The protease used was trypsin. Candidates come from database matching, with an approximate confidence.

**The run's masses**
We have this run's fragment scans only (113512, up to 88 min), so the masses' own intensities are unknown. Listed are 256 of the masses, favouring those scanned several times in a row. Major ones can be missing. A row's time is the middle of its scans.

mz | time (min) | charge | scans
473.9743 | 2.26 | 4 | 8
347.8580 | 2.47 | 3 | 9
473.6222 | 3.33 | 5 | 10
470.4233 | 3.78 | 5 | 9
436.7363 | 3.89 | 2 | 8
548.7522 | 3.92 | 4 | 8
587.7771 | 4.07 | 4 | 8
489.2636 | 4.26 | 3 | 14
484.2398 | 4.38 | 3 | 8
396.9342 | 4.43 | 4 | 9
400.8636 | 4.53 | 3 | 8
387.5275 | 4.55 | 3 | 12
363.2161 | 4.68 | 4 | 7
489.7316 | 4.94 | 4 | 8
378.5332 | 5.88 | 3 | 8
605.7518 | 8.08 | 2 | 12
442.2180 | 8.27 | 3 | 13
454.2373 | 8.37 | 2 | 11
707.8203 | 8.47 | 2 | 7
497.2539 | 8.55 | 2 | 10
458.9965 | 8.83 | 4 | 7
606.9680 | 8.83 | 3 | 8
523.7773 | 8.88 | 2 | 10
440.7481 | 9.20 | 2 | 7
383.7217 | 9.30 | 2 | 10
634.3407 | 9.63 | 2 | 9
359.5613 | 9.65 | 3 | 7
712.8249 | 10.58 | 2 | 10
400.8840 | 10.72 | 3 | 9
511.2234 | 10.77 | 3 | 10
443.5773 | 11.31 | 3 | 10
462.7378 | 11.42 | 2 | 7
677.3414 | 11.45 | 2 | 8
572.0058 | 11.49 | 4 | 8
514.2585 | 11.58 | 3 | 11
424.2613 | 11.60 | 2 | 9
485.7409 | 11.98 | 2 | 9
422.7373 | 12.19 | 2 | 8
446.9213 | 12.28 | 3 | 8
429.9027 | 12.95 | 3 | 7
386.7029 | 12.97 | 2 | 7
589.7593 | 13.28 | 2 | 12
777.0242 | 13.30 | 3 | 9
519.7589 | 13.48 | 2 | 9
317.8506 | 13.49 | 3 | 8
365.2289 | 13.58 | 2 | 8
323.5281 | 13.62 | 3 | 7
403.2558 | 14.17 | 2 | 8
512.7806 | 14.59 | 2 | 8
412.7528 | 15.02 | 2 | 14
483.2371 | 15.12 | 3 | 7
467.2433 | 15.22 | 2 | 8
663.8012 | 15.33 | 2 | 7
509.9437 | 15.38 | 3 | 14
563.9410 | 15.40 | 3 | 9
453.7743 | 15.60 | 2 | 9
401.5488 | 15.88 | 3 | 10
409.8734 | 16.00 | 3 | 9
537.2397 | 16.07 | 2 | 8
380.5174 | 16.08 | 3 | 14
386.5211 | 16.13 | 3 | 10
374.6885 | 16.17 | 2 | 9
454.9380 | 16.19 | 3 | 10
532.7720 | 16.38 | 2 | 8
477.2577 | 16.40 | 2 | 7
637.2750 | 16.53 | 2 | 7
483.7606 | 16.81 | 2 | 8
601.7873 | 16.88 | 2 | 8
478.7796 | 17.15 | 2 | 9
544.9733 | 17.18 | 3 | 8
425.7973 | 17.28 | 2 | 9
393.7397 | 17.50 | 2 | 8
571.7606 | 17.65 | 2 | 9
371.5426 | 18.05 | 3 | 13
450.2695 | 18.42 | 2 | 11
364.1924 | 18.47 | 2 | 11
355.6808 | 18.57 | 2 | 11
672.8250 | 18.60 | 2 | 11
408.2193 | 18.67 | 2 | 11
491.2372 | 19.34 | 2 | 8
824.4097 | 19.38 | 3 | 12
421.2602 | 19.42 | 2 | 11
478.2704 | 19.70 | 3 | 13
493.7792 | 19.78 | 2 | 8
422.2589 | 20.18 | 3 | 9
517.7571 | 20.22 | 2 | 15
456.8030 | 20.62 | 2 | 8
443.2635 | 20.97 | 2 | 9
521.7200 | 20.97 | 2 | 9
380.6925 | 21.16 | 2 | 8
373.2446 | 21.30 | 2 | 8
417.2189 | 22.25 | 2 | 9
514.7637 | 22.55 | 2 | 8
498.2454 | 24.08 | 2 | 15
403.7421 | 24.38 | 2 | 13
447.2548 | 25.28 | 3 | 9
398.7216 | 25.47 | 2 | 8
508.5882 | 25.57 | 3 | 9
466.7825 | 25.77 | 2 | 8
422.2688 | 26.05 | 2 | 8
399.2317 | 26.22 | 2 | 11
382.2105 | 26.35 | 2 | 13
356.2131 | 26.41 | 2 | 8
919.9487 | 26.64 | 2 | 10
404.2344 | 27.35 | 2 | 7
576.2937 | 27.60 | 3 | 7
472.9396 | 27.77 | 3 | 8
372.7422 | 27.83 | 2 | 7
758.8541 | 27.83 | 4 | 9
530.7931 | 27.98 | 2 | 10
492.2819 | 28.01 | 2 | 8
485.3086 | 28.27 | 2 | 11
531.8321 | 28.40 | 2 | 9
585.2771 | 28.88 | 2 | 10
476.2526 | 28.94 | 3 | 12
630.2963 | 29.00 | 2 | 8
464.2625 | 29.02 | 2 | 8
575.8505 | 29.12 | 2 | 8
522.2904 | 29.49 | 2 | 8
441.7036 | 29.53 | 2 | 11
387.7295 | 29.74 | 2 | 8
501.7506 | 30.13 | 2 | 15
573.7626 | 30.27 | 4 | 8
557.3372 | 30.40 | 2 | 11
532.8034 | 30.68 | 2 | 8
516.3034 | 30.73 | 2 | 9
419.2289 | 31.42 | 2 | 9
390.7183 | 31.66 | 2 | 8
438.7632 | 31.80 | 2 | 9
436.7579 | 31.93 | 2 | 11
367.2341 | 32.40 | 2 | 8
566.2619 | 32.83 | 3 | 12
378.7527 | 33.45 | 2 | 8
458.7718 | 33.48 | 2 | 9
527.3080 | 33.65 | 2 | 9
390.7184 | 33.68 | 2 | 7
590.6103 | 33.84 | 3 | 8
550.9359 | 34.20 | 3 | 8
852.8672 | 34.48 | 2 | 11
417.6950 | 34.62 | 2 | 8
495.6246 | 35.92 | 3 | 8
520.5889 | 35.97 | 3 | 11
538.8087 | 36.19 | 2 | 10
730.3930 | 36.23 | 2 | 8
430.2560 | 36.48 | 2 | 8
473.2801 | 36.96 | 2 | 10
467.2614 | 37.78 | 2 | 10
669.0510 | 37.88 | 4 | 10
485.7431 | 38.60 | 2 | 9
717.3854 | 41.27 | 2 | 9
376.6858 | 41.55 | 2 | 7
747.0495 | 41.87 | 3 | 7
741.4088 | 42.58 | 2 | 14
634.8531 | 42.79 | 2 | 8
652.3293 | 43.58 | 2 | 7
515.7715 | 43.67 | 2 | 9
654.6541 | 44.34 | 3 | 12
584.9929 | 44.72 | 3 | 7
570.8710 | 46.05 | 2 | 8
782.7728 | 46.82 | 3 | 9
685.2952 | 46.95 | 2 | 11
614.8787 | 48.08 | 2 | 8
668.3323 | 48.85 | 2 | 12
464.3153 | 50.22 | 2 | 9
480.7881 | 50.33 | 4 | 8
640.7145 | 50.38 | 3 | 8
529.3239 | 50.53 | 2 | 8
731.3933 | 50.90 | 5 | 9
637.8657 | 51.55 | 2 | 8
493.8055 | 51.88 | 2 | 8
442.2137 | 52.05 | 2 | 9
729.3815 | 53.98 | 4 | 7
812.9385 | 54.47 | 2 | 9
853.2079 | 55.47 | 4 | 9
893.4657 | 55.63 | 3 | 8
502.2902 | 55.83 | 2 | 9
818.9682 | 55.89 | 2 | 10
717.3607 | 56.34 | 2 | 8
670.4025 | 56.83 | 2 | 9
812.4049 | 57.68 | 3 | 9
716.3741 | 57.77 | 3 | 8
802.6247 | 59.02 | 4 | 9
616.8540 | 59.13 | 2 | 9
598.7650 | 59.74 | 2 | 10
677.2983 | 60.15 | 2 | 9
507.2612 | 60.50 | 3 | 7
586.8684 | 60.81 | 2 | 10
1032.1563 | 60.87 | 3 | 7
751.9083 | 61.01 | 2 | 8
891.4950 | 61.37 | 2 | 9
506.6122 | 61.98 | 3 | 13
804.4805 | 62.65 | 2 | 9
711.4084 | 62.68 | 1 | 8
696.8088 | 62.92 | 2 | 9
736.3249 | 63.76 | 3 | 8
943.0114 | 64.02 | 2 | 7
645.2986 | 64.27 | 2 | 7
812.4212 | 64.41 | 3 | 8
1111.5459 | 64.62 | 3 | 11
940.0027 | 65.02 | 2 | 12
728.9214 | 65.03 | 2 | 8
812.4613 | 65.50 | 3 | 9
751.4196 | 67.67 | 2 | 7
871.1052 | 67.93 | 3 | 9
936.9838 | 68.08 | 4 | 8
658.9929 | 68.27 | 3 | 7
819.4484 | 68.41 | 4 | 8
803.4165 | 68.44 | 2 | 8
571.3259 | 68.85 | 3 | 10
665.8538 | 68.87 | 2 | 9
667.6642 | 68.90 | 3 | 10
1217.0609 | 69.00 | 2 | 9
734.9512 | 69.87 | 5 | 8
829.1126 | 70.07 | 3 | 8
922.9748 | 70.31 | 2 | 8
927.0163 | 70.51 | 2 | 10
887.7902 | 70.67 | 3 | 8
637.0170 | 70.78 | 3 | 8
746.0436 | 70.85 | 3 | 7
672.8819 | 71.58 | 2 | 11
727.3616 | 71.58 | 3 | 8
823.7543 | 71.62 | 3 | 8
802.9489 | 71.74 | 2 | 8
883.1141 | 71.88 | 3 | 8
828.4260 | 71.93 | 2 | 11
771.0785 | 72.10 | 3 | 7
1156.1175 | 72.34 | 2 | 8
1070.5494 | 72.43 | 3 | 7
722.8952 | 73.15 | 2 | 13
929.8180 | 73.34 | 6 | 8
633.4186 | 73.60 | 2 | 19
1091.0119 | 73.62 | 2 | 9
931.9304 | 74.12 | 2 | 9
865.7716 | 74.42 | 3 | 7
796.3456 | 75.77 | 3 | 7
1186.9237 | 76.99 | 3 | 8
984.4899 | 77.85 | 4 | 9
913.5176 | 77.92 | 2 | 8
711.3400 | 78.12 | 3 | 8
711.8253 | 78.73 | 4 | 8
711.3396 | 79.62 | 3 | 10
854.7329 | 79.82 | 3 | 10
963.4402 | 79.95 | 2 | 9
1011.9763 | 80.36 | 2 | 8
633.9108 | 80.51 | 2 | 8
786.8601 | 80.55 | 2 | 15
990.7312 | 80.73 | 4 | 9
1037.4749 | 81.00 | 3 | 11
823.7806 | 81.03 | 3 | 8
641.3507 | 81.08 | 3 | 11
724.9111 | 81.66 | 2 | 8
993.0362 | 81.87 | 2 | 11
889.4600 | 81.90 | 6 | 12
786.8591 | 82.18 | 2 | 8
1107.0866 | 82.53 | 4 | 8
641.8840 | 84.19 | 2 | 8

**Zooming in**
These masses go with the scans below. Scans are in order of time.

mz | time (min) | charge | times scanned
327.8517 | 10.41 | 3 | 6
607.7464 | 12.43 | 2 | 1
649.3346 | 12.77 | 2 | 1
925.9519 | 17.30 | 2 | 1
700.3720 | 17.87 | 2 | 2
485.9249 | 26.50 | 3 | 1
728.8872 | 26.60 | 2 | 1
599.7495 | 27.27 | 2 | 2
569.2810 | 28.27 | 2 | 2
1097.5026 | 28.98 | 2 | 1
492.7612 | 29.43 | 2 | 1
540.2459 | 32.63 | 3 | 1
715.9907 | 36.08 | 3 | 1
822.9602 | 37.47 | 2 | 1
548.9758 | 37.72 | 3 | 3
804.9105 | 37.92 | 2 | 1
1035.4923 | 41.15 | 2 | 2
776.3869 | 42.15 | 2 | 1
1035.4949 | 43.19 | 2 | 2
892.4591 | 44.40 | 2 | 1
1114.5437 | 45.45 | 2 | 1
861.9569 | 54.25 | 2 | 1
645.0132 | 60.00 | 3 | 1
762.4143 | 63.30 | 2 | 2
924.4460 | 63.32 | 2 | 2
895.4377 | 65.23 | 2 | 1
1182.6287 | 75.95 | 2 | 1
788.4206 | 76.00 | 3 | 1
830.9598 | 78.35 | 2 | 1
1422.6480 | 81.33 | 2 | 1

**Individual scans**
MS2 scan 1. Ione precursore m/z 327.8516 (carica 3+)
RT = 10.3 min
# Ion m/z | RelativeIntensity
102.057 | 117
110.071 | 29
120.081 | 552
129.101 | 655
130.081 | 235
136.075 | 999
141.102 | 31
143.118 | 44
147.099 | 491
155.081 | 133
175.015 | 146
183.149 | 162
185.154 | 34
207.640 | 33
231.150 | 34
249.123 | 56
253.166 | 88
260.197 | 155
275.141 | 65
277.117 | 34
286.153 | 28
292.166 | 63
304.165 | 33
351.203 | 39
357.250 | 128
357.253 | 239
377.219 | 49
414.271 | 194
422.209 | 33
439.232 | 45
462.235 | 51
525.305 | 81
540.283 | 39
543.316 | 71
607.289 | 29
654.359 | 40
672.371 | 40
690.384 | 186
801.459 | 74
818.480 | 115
Annotation: 260.20 -> y_2, 357.25 -> y_3, 414.27 -> y_4, 207.64 -> y_4(2+), 543.32 -> y_5, 690.38 -> y_6, 818.48 -> y_7, 292.17 -> b_2, 439.23 -> b_3, 129.10 -> y_1-18, 525.31 -> y_5-18, 672.37 -> y_6-18, 801.46 -> y_7-17, 275.14 -> b_2-17, 422.21 -> b_3-17, 607.29 -> b_5-18, 155.08 -> int. GP, 249.12 -> int. FE-28, 277.12 -> int. FE, 462.24 -> int. KFEG, 120.08 -> imm F, 136.08 -> imm Y
Interpretation: YKFEGPIK
Certainty: 99%

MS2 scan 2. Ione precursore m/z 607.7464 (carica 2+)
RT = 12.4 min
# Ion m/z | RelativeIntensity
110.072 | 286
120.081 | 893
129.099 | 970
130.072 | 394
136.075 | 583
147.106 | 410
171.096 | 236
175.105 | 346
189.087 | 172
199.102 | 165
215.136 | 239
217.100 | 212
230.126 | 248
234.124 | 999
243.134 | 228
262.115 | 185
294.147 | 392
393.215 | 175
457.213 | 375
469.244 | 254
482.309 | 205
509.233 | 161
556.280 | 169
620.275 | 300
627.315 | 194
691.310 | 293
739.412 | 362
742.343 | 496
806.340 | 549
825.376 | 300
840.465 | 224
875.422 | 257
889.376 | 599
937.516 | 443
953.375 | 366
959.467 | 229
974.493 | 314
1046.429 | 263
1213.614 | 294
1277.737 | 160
Annotation: 294.15 -> y_2, 457.21 -> y_3, 620.28 -> y_4, 691.31 -> y_5, 806.34 -> y_6, 953.38 -> y_7, 393.22 -> y_3-64, 556.28 -> y_4-64, 627.32 -> y_5-64, 742.34 -> y_6-64, 889.38 -> y_7-64, 234.12 -> a_2, 120.08 -> imm F, 136.08 -> imm Y
Interpretation: NFM[+15.9949]DAYYM[+15.9949]K
Certainty: 99%

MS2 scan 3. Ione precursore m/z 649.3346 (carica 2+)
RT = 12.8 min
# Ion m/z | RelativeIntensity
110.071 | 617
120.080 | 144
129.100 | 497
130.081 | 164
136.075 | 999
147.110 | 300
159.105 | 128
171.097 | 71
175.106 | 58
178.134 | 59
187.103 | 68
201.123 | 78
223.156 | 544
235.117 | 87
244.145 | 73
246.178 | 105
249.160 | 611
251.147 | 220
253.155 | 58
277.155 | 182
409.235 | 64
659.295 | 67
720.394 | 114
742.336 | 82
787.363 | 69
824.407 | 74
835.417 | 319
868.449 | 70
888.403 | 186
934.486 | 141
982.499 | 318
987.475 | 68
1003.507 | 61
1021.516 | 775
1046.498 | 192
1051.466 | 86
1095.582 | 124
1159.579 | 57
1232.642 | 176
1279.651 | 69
Annotation: 246.18 -> y_2, 720.39 -> y_7, 835.42 -> y_8, 934.49 -> y_9, 1021.52 -> y_10, 277.16 -> b_2, 1003.51 -> y_10-18, 249.16 -> a_2, 201.12 -> int. LS, 136.08 -> imm Y
Interpretation: YLSVDNSTTAVK
Certainty: 90%

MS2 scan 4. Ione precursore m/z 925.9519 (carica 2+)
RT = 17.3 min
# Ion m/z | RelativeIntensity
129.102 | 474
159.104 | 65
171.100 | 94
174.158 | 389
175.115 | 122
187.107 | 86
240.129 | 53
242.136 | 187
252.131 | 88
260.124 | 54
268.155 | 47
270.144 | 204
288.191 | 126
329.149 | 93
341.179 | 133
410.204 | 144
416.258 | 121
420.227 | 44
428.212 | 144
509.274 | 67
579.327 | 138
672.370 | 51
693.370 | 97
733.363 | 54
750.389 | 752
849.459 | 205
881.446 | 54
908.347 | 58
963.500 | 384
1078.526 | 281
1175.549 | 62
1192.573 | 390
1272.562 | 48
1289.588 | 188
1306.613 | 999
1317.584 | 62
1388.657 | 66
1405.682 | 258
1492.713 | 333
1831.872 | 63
Annotation: 416.26 -> y_3, 579.33 -> y_4, 693.37 -> y_5, 750.39 -> y_6, 849.46 -> y_7, 963.50 -> y_8, 1078.53 -> y_9, 1192.57 -> y_10, 1306.61 -> y_11, 1405.68 -> y_12, 1492.71 -> y_13, 187.11 -> b_2, 733.36 -> y_6-17, 1175.55 -> y_10-17, 1289.59 -> y_11-17, 1388.66 -> y_12-17, 270.14 -> b_3-18, 341.18 -> b_4-18, 428.21 -> b_5-18, 260.12 -> int. STA
Interpretation: VSTASVNNDNVGNYQLR
Certainty: 99%

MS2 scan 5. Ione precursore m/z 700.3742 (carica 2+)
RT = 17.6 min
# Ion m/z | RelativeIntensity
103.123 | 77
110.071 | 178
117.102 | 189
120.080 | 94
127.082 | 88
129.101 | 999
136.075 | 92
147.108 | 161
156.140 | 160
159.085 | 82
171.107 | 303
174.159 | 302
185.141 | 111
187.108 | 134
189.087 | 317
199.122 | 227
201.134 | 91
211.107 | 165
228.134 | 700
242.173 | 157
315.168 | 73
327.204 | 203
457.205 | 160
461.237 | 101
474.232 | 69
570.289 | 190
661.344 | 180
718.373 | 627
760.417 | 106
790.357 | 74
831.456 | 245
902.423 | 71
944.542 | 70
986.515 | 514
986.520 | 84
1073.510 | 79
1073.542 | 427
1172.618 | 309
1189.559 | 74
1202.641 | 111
Annotation: 461.24 -> y_4, 661.34 -> y_6, 760.42 -> y_7, 986.52 -> y_9, 1073.54 -> y_10, 1172.62 -> y_11, 228.13 -> b_2, 327.20 -> b_3, 129.10 -> y_1-18, 187.11 -> y_2-17, 315.17 -> y_3-18, 211.11 -> b_2-17
Interpretation: VQVSPEVSIQEGK
Certainty: 99%

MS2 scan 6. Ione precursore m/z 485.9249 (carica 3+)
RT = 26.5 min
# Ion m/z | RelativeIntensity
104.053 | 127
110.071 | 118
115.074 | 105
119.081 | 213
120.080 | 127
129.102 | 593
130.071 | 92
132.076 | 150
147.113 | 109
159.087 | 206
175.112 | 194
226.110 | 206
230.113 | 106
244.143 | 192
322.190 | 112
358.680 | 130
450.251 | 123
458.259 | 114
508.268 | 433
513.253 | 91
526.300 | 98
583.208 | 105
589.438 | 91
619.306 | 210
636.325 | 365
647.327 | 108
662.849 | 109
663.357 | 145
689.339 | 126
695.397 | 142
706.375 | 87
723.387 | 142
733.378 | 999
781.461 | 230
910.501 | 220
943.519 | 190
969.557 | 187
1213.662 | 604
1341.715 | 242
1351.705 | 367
Annotation: 322.19 -> y_2, 508.27 -> y_3, 636.33 -> y_4, 733.38 -> y_5, 943.52 -> y_7, 1213.66 -> y_9, 1341.72 -> y_10, 513.25 -> b_4, 723.39 -> b_6, 619.31 -> y_4-17, 358.68 -> y_5-17(2+), 662.85 -> y_10-17(2+), 695.40 -> a_6, 120.08 -> imm F
Interpretation: NQNRPLPQWFR
Certainty: 99%

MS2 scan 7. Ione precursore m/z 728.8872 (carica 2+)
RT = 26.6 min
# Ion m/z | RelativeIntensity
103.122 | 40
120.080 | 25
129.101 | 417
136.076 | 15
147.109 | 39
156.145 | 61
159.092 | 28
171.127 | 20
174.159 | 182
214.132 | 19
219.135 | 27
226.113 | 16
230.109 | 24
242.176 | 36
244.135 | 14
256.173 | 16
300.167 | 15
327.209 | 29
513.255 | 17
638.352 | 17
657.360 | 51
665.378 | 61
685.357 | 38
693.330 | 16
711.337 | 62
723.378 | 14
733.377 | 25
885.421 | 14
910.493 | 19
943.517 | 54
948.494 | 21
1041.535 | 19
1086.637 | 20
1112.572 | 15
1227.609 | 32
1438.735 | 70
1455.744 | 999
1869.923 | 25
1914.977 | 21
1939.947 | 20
Annotation: 733.38 -> y_5, 943.52 -> y_7, 513.26 -> b_4, 723.38 -> b_6, 948.49 -> b_8, 120.08 -> imm F, 159.09 -> imm W
Interpretation: NQNRPLPQWFR at M+1
Certainty: 45%

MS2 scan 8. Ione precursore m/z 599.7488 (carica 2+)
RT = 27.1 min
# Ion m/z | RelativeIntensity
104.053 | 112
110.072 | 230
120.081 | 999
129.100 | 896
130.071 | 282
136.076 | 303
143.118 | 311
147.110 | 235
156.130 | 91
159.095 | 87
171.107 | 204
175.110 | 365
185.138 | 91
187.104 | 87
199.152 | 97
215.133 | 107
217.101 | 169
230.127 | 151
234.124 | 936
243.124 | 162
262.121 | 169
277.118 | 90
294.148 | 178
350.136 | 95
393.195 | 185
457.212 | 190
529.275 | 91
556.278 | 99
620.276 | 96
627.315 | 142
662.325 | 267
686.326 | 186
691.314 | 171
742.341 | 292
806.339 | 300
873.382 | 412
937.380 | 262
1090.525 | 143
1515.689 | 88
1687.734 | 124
Compared with scan 2, this peptide measures about 16.00 Da lighter. Recurring here: that scan's y_2, y_3, y_4, y_5 and y_6. Moved by the same mass: that scan's y_7 to 937.38.
Annotation: 294.15 -> y_2, 457.21 -> y_3, 620.28 -> y_4, 691.31 -> y_5, 806.34 -> y_6, 937.38 -> y_7, 262.12 -> b_2, 277.12 -> y_2-17, 556.28 -> y_4-64, 627.32 -> y_5-64, 742.34 -> y_6-64, 873.38 -> y_7-64, 234.12 -> a_2, 350.14 -> int. DAY, 104.05 -> imm M, 120.08 -> imm F, 136.08 -> imm Y
Interpretation: NFMDAYYM[+15.9949]K
Certainty: 99%

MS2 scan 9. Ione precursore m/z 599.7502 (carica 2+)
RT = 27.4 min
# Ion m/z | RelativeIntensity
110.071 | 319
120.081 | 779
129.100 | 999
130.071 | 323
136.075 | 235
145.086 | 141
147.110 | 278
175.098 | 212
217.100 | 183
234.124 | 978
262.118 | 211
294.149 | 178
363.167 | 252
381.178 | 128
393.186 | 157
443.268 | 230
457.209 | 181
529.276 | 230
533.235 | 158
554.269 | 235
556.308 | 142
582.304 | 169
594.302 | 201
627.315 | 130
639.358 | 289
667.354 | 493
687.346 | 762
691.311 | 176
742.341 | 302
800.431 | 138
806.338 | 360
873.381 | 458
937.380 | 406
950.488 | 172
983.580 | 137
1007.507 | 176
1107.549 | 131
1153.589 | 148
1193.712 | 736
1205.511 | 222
The same precursor as scan 8 and at about the same time. Shared peaks include scan 8's b_2, y_2, y_3, y_5, y_6 and y_7.
Annotation: 147.11 -> y_1, 294.15 -> y_2, 457.21 -> y_3, 691.31 -> y_5, 806.34 -> y_6, 937.38 -> y_7, 262.12 -> b_2, 129.10 -> y_1-18, 627.32 -> y_5-64, 742.34 -> y_6-64, 873.38 -> y_7-64, 234.12 -> a_2, 120.08 -> imm F, 136.08 -> imm Y
Interpretation: NFMDAYYM[+15.9949]K
Certainty: 99%

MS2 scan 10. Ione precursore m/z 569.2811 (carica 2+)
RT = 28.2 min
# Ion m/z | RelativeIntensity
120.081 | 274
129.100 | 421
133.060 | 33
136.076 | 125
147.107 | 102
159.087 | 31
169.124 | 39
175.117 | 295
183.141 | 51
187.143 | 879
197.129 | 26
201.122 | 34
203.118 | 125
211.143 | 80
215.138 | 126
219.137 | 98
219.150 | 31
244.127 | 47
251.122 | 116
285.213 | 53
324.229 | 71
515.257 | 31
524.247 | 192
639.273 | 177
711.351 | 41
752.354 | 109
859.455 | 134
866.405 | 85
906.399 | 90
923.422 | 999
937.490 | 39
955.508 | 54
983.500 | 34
Annotation: 175.12 -> y_1, 524.25 -> y_4, 639.27 -> y_5, 752.35 -> y_6, 866.41 -> y_7, 923.42 -> y_8, 215.14 -> b_2, 906.40 -> y_8-17, 197.13 -> b_2-18, 187.14 -> a_2, 120.08 -> imm F
Interpretation: TIGNLDFSDR
Certainty: 99%

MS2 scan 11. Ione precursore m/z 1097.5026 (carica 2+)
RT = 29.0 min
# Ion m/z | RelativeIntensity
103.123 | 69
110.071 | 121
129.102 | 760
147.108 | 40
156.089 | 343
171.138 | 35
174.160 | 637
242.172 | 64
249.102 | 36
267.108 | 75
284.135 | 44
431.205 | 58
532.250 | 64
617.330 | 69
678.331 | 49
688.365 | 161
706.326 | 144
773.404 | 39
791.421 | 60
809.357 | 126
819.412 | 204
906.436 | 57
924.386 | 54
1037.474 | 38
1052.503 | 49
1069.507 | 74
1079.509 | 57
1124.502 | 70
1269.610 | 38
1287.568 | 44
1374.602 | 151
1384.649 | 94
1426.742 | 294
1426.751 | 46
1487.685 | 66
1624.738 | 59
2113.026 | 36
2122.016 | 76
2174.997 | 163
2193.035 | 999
Annotation: 706.33 -> b_7, 819.41 -> b_8, 906.44 -> b_9, 1069.51 -> b_10, 1384.65 -> b_13, 267.11 -> y_2-18, 678.33 -> a_7, 791.42 -> a_8, 110.07 -> imm H
Interpretation: GPSQAQHISYSLDGGYTFEH
Certainty: 80%

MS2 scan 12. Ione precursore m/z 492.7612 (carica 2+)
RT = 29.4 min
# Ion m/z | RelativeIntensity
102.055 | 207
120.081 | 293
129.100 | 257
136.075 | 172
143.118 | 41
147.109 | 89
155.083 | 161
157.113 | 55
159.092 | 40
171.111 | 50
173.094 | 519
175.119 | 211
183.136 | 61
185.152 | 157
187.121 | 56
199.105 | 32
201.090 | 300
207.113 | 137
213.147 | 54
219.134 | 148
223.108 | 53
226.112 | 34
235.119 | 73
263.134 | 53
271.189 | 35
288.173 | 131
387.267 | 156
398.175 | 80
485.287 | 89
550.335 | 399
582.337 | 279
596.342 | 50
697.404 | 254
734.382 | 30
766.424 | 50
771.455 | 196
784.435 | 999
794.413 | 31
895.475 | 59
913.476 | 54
Annotation: 175.12 -> y_1, 387.27 -> y_3, 550.34 -> y_4, 697.40 -> y_5, 784.44 -> y_6, 913.48 -> y_7, 201.09 -> b_2, 766.42 -> y_6-18, 895.48 -> y_7-18, 173.09 -> a_2, 102.06 -> imm E, 120.08 -> imm F, 136.08 -> imm Y
Interpretation: AESFYVLR
Certainty: 99%

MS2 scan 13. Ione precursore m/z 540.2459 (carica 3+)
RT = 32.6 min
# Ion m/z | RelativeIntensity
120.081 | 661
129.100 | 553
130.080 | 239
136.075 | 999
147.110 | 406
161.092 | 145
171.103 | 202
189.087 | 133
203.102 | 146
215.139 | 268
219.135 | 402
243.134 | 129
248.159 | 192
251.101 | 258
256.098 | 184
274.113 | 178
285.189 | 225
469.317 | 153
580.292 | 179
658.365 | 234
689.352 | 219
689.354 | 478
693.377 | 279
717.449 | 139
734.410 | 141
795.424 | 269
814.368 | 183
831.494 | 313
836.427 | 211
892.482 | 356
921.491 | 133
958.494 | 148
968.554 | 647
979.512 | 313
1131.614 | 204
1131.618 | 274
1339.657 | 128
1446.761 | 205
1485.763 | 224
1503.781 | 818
Annotation: 658.37 -> y_5, 795.42 -> y_6, 958.49 -> y_7, 251.10 -> a_2, 136.08 -> imm Y
Interpretation: YDYSMYHTWPVR at M+1
Certainty: 65%

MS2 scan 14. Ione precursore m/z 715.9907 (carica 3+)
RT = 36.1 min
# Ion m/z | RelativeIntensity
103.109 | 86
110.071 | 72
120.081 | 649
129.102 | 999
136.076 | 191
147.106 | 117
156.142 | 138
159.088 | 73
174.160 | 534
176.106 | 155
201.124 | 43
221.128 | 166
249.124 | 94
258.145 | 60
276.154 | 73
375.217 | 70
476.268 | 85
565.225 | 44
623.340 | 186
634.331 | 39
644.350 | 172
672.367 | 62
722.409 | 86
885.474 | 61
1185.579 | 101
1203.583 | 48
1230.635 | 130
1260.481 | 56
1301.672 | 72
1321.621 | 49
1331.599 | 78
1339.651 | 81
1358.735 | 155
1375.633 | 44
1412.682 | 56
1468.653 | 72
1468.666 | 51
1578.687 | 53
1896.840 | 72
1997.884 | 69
Annotation: 276.15 -> y_2, 476.27 -> y_4, 623.34 -> y_5, 722.41 -> y_6, 885.47 -> y_7, 1331.60 -> y_11, 1468.67 -> y_12, 1896.84 -> y_15, 1997.88 -> y_16, 249.12 -> b_2, 1260.48 -> b_10, 129.10 -> y_1-18, 258.15 -> y_2-18, 1578.69 -> y_13-18, 221.13 -> a_2, 110.07 -> imm H, 120.08 -> imm F, 136.08 -> imm Y
Interpretation: FTNWQHSDDEYVFTVEK at M+1
Certainty: 99%

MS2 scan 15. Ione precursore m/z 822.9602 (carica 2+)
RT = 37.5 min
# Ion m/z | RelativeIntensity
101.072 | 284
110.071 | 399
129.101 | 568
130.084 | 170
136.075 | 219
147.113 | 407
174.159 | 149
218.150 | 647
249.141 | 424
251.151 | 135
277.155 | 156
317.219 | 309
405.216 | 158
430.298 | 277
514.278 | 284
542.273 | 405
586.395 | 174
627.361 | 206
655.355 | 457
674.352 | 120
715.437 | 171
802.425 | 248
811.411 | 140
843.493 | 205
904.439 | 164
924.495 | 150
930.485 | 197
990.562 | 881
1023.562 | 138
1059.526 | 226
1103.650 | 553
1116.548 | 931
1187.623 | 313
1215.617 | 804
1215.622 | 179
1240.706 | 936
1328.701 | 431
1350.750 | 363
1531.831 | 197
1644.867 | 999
Annotation: 147.11 -> y_1, 218.15 -> y_2, 317.22 -> y_3, 430.30 -> y_4, 586.40 -> y_6, 715.44 -> y_7, 843.49 -> y_8, 990.56 -> y_9, 1103.65 -> y_10, 1240.71 -> y_11, 1531.83 -> y_13, 277.16 -> b_2, 405.22 -> b_3, 542.27 -> b_4, 655.36 -> b_5, 802.43 -> b_6, 930.49 -> b_7, 1059.53 -> b_8, 1116.55 -> b_9, 1215.62 -> b_10, 1328.70 -> b_11, 129.10 -> y_1-18, 1350.75 -> y_12-18, 514.28 -> a_4, 627.36 -> a_5, 1187.62 -> a_10, 251.15 -> int. HL, 101.07 -> imm Q, 110.07 -> imm H, 136.08 -> imm Y
Interpretation: IYQHLFQEGVLVAK
Certainty: 99%

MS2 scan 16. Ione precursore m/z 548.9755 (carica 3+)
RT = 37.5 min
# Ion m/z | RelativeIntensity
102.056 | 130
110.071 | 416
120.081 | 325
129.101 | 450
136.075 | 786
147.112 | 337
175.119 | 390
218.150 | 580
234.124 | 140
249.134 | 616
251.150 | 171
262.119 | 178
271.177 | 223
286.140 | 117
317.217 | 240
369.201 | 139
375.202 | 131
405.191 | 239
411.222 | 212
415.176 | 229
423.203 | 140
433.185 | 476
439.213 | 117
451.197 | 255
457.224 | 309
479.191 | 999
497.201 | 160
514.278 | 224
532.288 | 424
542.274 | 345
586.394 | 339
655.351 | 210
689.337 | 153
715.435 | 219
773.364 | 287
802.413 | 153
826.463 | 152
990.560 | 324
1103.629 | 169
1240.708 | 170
The same neutral mass as scan 15, at another charge and at about the same time. The peaks in common include scan 15's y_1, y_2, y_3, y_6, y_7, y_9, y_10 and y_11.
Annotation: 147.11 -> y_1, 218.15 -> y_2, 317.22 -> y_3, 586.39 -> y_6, 715.44 -> y_7, 990.56 -> y_9, 1103.63 -> y_10, 1240.71 -> y_11, 542.27 -> b_4, 655.35 -> b_5, 802.41 -> b_6, 129.10 -> y_1-18, 826.46 -> y_8-17, 457.22 -> b_7-17(2+), 514.28 -> a_4, 251.15 -> int. HL, 286.14 -> int. EGV, 102.06 -> imm E, 110.07 -> imm H, 120.08 -> imm F, 136.08 -> imm Y
Interpretation: IYQHLFQEGVLVAK
Certainty: 99%

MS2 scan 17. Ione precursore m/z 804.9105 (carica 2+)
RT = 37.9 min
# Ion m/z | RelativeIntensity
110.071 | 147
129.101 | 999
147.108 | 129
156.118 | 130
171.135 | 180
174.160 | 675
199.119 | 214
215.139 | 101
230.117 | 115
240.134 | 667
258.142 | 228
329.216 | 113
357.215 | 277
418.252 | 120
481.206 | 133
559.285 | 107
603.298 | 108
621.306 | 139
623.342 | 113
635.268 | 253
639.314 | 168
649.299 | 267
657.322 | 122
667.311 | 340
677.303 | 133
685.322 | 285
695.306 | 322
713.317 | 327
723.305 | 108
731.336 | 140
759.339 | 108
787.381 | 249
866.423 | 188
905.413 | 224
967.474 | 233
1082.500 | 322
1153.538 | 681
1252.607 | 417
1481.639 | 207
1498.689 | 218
Annotation: 866.42 -> y_8, 967.47 -> y_9, 1082.50 -> y_10, 1153.54 -> y_11, 1252.61 -> y_12, 258.14 -> b_3, 357.22 -> b_4, 129.10 -> y_1-18, 240.13 -> b_3-18, 329.22 -> a_4
Interpretation: GTVVVADTGDFESIAK
Certainty: 90%

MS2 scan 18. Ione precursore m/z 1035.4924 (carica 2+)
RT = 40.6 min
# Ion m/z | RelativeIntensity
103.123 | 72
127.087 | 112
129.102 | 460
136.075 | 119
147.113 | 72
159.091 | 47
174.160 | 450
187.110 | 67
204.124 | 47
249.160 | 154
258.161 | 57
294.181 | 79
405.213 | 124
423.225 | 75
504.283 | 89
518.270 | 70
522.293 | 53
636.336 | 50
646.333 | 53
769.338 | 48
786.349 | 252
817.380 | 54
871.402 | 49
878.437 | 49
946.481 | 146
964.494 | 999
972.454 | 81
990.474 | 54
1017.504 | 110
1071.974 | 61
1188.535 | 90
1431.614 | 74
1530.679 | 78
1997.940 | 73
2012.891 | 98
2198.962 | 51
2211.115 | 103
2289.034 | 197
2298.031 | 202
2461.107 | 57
Annotation: 147.11 -> y_1, 518.27 -> y_4, 646.33 -> y_5, 972.45 -> y_7, 1188.54 -> y_9, 1431.61 -> y_11, 1530.68 -> y_12, 129.10 -> y_1-18, 187.11 -> y_2-17, 423.23 -> b_4-18, 522.29 -> b_5-18, 136.08 -> imm Y, 159.09 -> imm W
Interpretation: EPLTVVDQDTYYQWQGK
Certainty: 90%

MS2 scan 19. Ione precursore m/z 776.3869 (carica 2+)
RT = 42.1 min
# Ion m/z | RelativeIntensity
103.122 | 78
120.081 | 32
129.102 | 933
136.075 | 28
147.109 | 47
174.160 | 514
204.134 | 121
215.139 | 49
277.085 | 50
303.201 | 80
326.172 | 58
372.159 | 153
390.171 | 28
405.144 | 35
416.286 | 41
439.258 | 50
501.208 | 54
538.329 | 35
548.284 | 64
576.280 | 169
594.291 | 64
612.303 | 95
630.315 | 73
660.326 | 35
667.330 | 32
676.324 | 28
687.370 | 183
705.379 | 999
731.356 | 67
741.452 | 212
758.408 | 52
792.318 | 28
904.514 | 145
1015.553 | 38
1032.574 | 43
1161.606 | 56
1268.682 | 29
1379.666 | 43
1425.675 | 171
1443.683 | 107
Annotation: 204.13 -> y_2, 303.20 -> y_3, 416.29 -> y_4, 741.45 -> y_7, 904.51 -> y_8, 1032.57 -> y_9, 1161.61 -> y_10, 390.17 -> b_3, 129.10 -> y_1-18, 1015.55 -> y_9-17, 326.17 -> b_3-64, 372.16 -> b_3-18, 501.21 -> b_4-18, 792.32 -> b_6-18, 215.14 -> a_2, 405.14 -> int. M[+15.9949]EQ, 439.26 -> int. PDLL, 136.08 -> imm Y
Interpretation: ELM[+15.9949]EQYPDLLVGK at M+1
Certainty: 90%

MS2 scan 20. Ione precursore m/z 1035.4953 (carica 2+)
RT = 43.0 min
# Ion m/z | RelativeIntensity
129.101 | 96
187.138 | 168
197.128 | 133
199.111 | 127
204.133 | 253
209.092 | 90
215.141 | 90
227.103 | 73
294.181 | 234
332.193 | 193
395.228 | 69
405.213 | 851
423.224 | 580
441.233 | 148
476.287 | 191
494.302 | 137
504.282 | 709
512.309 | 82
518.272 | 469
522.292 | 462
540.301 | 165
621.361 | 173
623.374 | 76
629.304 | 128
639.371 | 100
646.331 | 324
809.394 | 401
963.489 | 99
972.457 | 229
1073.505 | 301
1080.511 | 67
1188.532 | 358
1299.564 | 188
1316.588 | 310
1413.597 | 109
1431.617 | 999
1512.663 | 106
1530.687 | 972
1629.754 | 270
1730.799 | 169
Same precursor as scan 18, but 2 min later. Recurring here: scan 18's y_4, y_5, y_7, y_9, y_11 and y_12.
Annotation: 204.13 -> y_2, 332.19 -> y_3, 518.27 -> y_4, 646.33 -> y_5, 809.39 -> y_6, 972.46 -> y_7, 1073.51 -> y_8, 1188.53 -> y_9, 1316.59 -> y_10, 1431.62 -> y_11, 1530.69 -> y_12, 1629.75 -> y_13, 1730.80 -> y_14, 227.10 -> b_2, 441.23 -> b_4, 540.30 -> b_5, 639.37 -> b_6, 129.10 -> y_1-18, 629.30 -> y_5-17, 1299.56 -> y_10-17, 1413.60 -> y_11-18, 1512.66 -> y_12-18, 209.09 -> b_2-18, 423.22 -> b_4-18, 522.29 -> b_5-18, 621.36 -> b_6-18, 1080.51 -> b_10-18, 199.11 -> a_2, 512.31 -> a_5, 197.13 -> int. LT-18, 215.14 -> int. LT
Interpretation: EPLTVVDQDTYYQWQGK
Certainty: 99%

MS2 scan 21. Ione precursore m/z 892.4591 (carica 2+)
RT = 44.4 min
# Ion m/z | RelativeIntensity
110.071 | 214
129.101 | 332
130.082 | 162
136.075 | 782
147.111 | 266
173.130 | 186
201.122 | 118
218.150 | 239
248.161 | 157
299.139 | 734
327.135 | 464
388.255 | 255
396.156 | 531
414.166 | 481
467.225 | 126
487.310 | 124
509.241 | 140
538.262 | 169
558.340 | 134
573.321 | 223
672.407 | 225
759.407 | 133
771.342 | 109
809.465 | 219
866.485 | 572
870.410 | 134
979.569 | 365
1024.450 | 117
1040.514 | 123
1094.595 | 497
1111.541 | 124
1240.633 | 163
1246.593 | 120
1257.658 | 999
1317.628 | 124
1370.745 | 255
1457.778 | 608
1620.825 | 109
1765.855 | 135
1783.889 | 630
Annotation: 147.11 -> y_1, 218.15 -> y_2, 388.26 -> y_4, 672.41 -> y_7, 809.47 -> y_8, 866.49 -> y_9, 979.57 -> y_10, 1094.60 -> y_11, 1257.66 -> y_12, 1370.75 -> y_13, 1457.78 -> y_14, 1620.83 -> y_15, 327.14 -> b_2, 414.17 -> b_3, 129.10 -> y_1-18, 201.12 -> y_2-17, 1240.63 -> y_12-17, 396.16 -> b_3-18, 509.24 -> b_4-18, 299.14 -> a_2, 110.07 -> imm H, 136.08 -> imm Y
Interpretation: YYSIYDLGHNAVGLAK
Certainty: 90%

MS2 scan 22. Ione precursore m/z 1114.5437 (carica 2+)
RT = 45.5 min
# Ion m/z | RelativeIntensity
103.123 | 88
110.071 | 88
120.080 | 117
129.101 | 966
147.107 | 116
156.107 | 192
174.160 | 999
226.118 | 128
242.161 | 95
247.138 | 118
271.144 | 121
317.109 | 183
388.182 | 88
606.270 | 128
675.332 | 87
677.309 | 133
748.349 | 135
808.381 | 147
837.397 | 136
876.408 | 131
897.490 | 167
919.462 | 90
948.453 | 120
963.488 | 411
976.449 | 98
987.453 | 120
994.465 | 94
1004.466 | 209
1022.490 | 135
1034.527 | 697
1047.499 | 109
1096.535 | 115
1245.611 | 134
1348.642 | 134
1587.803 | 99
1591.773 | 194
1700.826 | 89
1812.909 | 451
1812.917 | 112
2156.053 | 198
Annotation: 606.27 -> y_5, 677.31 -> y_6, 748.35 -> y_7, 876.41 -> y_8, 1004.47 -> y_9, 1245.61 -> y_11, 1587.80 -> y_14, 1812.91 -> y_16, 317.11 -> b_3, 129.10 -> y_1-18
Interpretation: SDNVPQTLQQLQQAASNEEK
Certainty: 90%

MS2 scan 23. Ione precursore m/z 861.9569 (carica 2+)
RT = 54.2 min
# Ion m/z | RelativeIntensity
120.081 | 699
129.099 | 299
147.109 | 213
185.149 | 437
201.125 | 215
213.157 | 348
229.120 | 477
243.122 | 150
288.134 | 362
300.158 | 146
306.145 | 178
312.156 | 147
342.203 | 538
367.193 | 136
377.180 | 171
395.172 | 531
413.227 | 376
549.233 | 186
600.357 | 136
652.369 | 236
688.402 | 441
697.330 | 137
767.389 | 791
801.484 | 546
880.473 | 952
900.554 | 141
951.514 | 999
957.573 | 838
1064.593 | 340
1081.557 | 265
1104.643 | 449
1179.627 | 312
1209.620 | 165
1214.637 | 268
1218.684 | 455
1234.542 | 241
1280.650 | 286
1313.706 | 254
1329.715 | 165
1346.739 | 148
Annotation: 688.40 -> y_6, 801.48 -> y_7, 900.55 -> y_8, 957.57 -> y_9, 1104.64 -> y_10, 1218.68 -> y_11, 1346.74 -> y_12, 306.15 -> b_3, 377.18 -> b_4, 1329.72 -> y_12-17, 288.13 -> b_3-18, 120.08 -> imm F
Interpretation: ASFAQNFGVISNQVLK
Certainty: 90%

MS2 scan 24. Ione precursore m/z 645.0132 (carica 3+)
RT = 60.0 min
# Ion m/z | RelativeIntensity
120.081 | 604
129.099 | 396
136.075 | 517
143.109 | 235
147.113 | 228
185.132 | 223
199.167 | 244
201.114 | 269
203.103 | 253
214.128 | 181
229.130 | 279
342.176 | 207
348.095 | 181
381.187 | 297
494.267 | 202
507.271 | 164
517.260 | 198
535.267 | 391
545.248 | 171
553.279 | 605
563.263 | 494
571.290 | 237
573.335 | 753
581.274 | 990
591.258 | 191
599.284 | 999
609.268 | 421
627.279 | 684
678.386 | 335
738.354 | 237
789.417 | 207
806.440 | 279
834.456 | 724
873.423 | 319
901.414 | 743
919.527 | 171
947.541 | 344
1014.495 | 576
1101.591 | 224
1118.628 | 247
Annotation: 147.11 -> y_1, 381.19 -> y_3, 494.27 -> y_4, 678.39 -> y_6, 806.44 -> y_7, 919.53 -> y_8, 738.35 -> b_8, 901.41 -> b_9, 1014.50 -> b_10, 789.42 -> y_7-17, 873.42 -> a_9, 136.08 -> imm Y
Interpretation: GVQHSTAGYLLQALLSM[+15.9949]K
Certainty: 90%

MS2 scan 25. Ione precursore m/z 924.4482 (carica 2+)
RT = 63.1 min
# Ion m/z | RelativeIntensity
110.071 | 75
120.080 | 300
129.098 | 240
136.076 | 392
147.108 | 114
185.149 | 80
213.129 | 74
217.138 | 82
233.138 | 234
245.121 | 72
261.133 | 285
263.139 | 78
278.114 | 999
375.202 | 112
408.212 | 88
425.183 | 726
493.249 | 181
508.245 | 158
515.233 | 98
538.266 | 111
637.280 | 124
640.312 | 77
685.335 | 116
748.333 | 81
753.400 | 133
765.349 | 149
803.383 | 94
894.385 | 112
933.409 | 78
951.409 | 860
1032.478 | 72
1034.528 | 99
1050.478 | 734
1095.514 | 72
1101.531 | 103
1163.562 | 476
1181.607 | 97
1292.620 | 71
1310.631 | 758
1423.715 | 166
Annotation: 508.25 -> y_4, 637.28 -> y_5, 765.35 -> y_6, 894.39 -> y_7, 951.41 -> y_8, 1050.48 -> y_9, 1163.56 -> y_10, 1310.63 -> y_11, 1423.72 -> y_12, 278.11 -> b_2, 425.18 -> b_3, 538.27 -> b_4, 685.34 -> b_5, 1292.62 -> y_11-18, 375.20 -> int. NFI, 120.08 -> imm F, 136.08 -> imm Y
Interpretation: YNFIFIVGEQEMTEK
Certainty: 99%

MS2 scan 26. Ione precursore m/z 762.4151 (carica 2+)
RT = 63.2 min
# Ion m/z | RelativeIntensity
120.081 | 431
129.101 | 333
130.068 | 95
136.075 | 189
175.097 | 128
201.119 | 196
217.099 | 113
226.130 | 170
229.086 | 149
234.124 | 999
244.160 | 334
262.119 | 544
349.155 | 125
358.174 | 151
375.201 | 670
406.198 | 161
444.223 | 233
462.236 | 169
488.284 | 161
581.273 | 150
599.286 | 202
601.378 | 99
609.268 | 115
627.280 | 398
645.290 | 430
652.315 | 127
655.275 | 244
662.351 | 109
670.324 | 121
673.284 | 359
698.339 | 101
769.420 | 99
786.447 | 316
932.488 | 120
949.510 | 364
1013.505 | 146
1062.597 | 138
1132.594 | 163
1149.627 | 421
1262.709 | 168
Annotation: 488.28 -> y_4, 786.45 -> y_7, 949.51 -> y_8, 1062.60 -> y_9, 1262.71 -> y_11, 262.12 -> b_2, 375.20 -> b_3, 462.24 -> b_4, 1149.63 -> b_10, 769.42 -> y_7-17, 932.49 -> y_8-17, 358.17 -> b_3-17, 444.22 -> b_4-18, 1132.59 -> b_10-17, 234.12 -> a_2, 120.08 -> imm F, 136.08 -> imm Y
Interpretation: NFLSLYGQLLNKN
Certainty: 99%

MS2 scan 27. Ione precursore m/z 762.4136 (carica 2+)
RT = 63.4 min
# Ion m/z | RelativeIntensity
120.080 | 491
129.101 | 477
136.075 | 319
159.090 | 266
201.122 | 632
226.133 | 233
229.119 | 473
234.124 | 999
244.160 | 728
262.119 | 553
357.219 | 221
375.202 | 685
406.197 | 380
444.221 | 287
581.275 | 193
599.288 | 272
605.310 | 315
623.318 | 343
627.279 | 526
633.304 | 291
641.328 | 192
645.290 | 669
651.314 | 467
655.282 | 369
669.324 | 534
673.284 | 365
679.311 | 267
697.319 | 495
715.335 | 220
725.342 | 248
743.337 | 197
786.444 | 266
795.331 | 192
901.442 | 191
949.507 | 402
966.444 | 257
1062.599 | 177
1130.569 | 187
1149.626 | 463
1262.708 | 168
The same precursor as scan 26 and at about the same time. Shared peaks include scan 26's b_2, b_3, b_10, y_7, y_8, y_9 and y_11.
Annotation: 786.44 -> y_7, 949.51 -> y_8, 1062.60 -> y_9, 1262.71 -> y_11, 262.12 -> b_2, 375.20 -> b_3, 1149.63 -> b_10, 444.22 -> b_4-18, 234.12 -> a_2, 120.08 -> imm F, 136.08 -> imm Y
Interpretation: NFLSLYGQLLNKN
Certainty: 99%

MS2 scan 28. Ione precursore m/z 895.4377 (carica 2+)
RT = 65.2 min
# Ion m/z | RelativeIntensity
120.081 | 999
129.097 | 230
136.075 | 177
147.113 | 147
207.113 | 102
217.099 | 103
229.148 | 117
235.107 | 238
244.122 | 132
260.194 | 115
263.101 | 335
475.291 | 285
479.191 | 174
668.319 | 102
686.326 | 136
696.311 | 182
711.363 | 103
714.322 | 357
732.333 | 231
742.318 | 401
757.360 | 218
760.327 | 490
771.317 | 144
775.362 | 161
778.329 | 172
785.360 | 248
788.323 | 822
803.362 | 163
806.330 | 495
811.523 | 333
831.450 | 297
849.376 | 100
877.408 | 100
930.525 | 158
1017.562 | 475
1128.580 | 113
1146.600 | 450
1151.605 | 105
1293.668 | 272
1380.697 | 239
Annotation: 147.11 -> y_1, 260.19 -> y_2, 475.29 -> y_4, 831.45 -> y_7, 930.53 -> y_8, 1017.56 -> y_9, 1146.60 -> y_10, 1293.67 -> y_11, 1380.70 -> y_12, 263.10 -> b_2, 1128.58 -> y_10-18, 479.19 -> b_4-18, 235.11 -> a_2, 120.08 -> imm F
Interpretation: FDFSFESVNEISQLK
Certainty: 99%

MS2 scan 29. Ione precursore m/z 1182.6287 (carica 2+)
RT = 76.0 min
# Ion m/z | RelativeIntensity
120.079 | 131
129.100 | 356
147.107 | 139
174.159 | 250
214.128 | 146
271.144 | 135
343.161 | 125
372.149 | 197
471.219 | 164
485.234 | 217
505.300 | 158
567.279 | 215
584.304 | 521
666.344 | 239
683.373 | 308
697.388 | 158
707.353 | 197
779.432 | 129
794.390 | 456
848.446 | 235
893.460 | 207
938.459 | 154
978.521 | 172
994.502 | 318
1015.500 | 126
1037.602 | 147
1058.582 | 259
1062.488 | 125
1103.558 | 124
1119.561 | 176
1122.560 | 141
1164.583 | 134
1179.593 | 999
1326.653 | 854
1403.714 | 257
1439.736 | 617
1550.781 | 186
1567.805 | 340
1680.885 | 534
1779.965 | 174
Annotation: 505.30 -> y_5, 707.35 -> y_7, 794.39 -> y_8, 893.46 -> y_9, 994.50 -> y_10, 1122.56 -> y_11, 1179.59 -> y_12, 1326.65 -> y_13, 1439.74 -> y_14, 1567.81 -> y_15, 1680.89 -> y_16, 1779.97 -> y_17, 343.16 -> b_3, 471.22 -> b_4, 584.30 -> b_5, 683.37 -> b_6, 1037.60 -> b_9, 1550.78 -> y_15-17, 567.28 -> b_5-17, 666.34 -> b_6-17, 779.43 -> b_7-17, 372.15 -> int. NEQ, 485.23 -> int. NEQL, 120.08 -> imm F
Interpretation: VNEQLVLQLFGQTVSSDASSIK at M+1
Certainty: 99%

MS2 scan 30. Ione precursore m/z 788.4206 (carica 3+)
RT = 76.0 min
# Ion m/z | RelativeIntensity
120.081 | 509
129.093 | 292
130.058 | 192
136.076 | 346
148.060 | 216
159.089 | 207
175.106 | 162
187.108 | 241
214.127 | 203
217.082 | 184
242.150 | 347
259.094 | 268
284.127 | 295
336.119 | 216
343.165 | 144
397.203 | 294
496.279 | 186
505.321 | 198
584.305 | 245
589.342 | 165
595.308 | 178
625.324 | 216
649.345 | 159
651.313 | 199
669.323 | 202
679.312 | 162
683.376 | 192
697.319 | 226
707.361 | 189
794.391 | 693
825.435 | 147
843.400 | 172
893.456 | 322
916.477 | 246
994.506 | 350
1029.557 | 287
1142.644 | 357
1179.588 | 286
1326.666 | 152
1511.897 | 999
Annotation: 707.36 -> y_7, 794.39 -> y_8, 893.46 -> y_9, 994.51 -> y_10, 1179.59 -> y_12, 1326.67 -> y_13, 343.17 -> b_3, 584.31 -> b_5, 683.38 -> b_6, 120.08 -> imm F
Interpretation: VNEQLVLQLFGQTVSSDASSIK
Certainty: 90%

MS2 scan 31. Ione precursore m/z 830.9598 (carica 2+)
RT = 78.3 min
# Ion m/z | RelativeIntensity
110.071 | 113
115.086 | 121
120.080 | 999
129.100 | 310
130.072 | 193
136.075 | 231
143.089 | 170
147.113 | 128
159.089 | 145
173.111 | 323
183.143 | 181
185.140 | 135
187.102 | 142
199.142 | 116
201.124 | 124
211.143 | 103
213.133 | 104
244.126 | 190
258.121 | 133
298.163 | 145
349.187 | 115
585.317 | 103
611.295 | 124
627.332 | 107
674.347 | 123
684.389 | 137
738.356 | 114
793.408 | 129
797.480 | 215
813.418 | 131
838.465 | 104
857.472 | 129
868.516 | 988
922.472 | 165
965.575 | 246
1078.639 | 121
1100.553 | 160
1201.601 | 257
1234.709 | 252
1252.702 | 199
Annotation: 793.41 -> y_8, 585.32 -> b_5, 684.39 -> b_6, 797.48 -> b_7, 868.52 -> b_8, 965.58 -> b_9, 1078.64 -> b_10, 1252.70 -> b_12, 244.13 -> y_3-18, 1234.71 -> b_12-18, 201.12 -> int. LS, 211.14 -> int. PL, 120.08 -> imm F
Interpretation: KIDIDVLAPLSSFAAT
Certainty: 90%

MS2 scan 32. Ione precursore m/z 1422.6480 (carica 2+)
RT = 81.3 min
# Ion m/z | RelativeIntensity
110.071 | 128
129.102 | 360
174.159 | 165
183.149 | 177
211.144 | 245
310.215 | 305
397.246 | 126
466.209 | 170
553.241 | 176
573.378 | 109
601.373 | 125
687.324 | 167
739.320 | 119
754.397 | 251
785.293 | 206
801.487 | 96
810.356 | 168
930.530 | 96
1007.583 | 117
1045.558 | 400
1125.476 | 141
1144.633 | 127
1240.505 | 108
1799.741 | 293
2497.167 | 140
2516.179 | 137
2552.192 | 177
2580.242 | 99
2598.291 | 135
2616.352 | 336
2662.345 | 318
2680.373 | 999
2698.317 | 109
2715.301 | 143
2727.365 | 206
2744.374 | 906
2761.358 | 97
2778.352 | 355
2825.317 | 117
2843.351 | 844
Annotation: 466.21 -> y_3, 553.24 -> y_4, 739.32 -> y_5, 810.36 -> y_6, 1125.48 -> y_8, 1240.51 -> y_9, 1799.74 -> y_14, 601.37 -> b_5, 801.49 -> b_7, 930.53 -> b_8, 1045.56 -> b_9, 573.38 -> a_5, 310.22 -> int. PIV, 397.25 -> int. PIVS, 110.07 -> imm H
Interpretation: KYPIVSIEDPFAEDDWEAWSHFY
Certainty: 99%

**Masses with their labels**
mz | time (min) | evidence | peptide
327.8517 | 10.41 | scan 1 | YKFEGPIK
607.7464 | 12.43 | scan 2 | NFM[+15.9949]DAYYM[+15.9949]K
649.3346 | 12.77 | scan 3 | YLSVDNSTTAVK
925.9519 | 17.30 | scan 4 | VSTASVNNDNVGNYQLR
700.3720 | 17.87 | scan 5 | VQVSPEVSIQEGK
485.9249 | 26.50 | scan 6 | NQNRPLPQWFR
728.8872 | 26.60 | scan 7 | NQNRPLPQWFR at M+1 (only a guess)
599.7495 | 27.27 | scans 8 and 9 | NFMDAYYM[+15.9949]K
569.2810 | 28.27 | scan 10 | TIGNLDFSDR
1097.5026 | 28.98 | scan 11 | GPSQAQHISYSLDGGYTFEH (uncertain)
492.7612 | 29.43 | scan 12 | AESFYVLR
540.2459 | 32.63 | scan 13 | YDYSMYHTWPVR at M+1 (uncertain)
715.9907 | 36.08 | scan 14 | FTNWQHSDDEYVFTVEK at M+1
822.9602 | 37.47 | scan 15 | IYQHLFQEGVLVAK
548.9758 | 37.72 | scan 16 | IYQHLFQEGVLVAK
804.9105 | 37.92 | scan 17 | GTVVVADTGDFESIAK
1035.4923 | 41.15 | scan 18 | EPLTVVDQDTYYQWQGK
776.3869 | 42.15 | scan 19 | ELM[+15.9949]EQYPDLLVGK at M+1
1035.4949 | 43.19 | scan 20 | EPLTVVDQDTYYQWQGK
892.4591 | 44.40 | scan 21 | YYSIYDLGHNAVGLAK
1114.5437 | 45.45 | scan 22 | SDNVPQTLQQLQQAASNEEK
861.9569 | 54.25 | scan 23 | ASFAQNFGVISNQVLK
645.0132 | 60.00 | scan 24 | GVQHSTAGYLLQALLSM[+15.9949]K
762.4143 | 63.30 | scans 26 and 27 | NFLSLYGQLLNKN
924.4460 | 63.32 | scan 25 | YNFIFIVGEQEMTEK
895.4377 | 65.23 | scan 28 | FDFSFESVNEISQLK
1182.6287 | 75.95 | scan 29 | VNEQLVLQLFGQTVSSDASSIK at M+1
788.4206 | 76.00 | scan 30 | VNEQLVLQLFGQTVSSDASSIK
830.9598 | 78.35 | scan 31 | KIDIDVLAPLSSFAAT
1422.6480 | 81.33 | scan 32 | KYPIVSIEDPFAEDDWEAWSHFY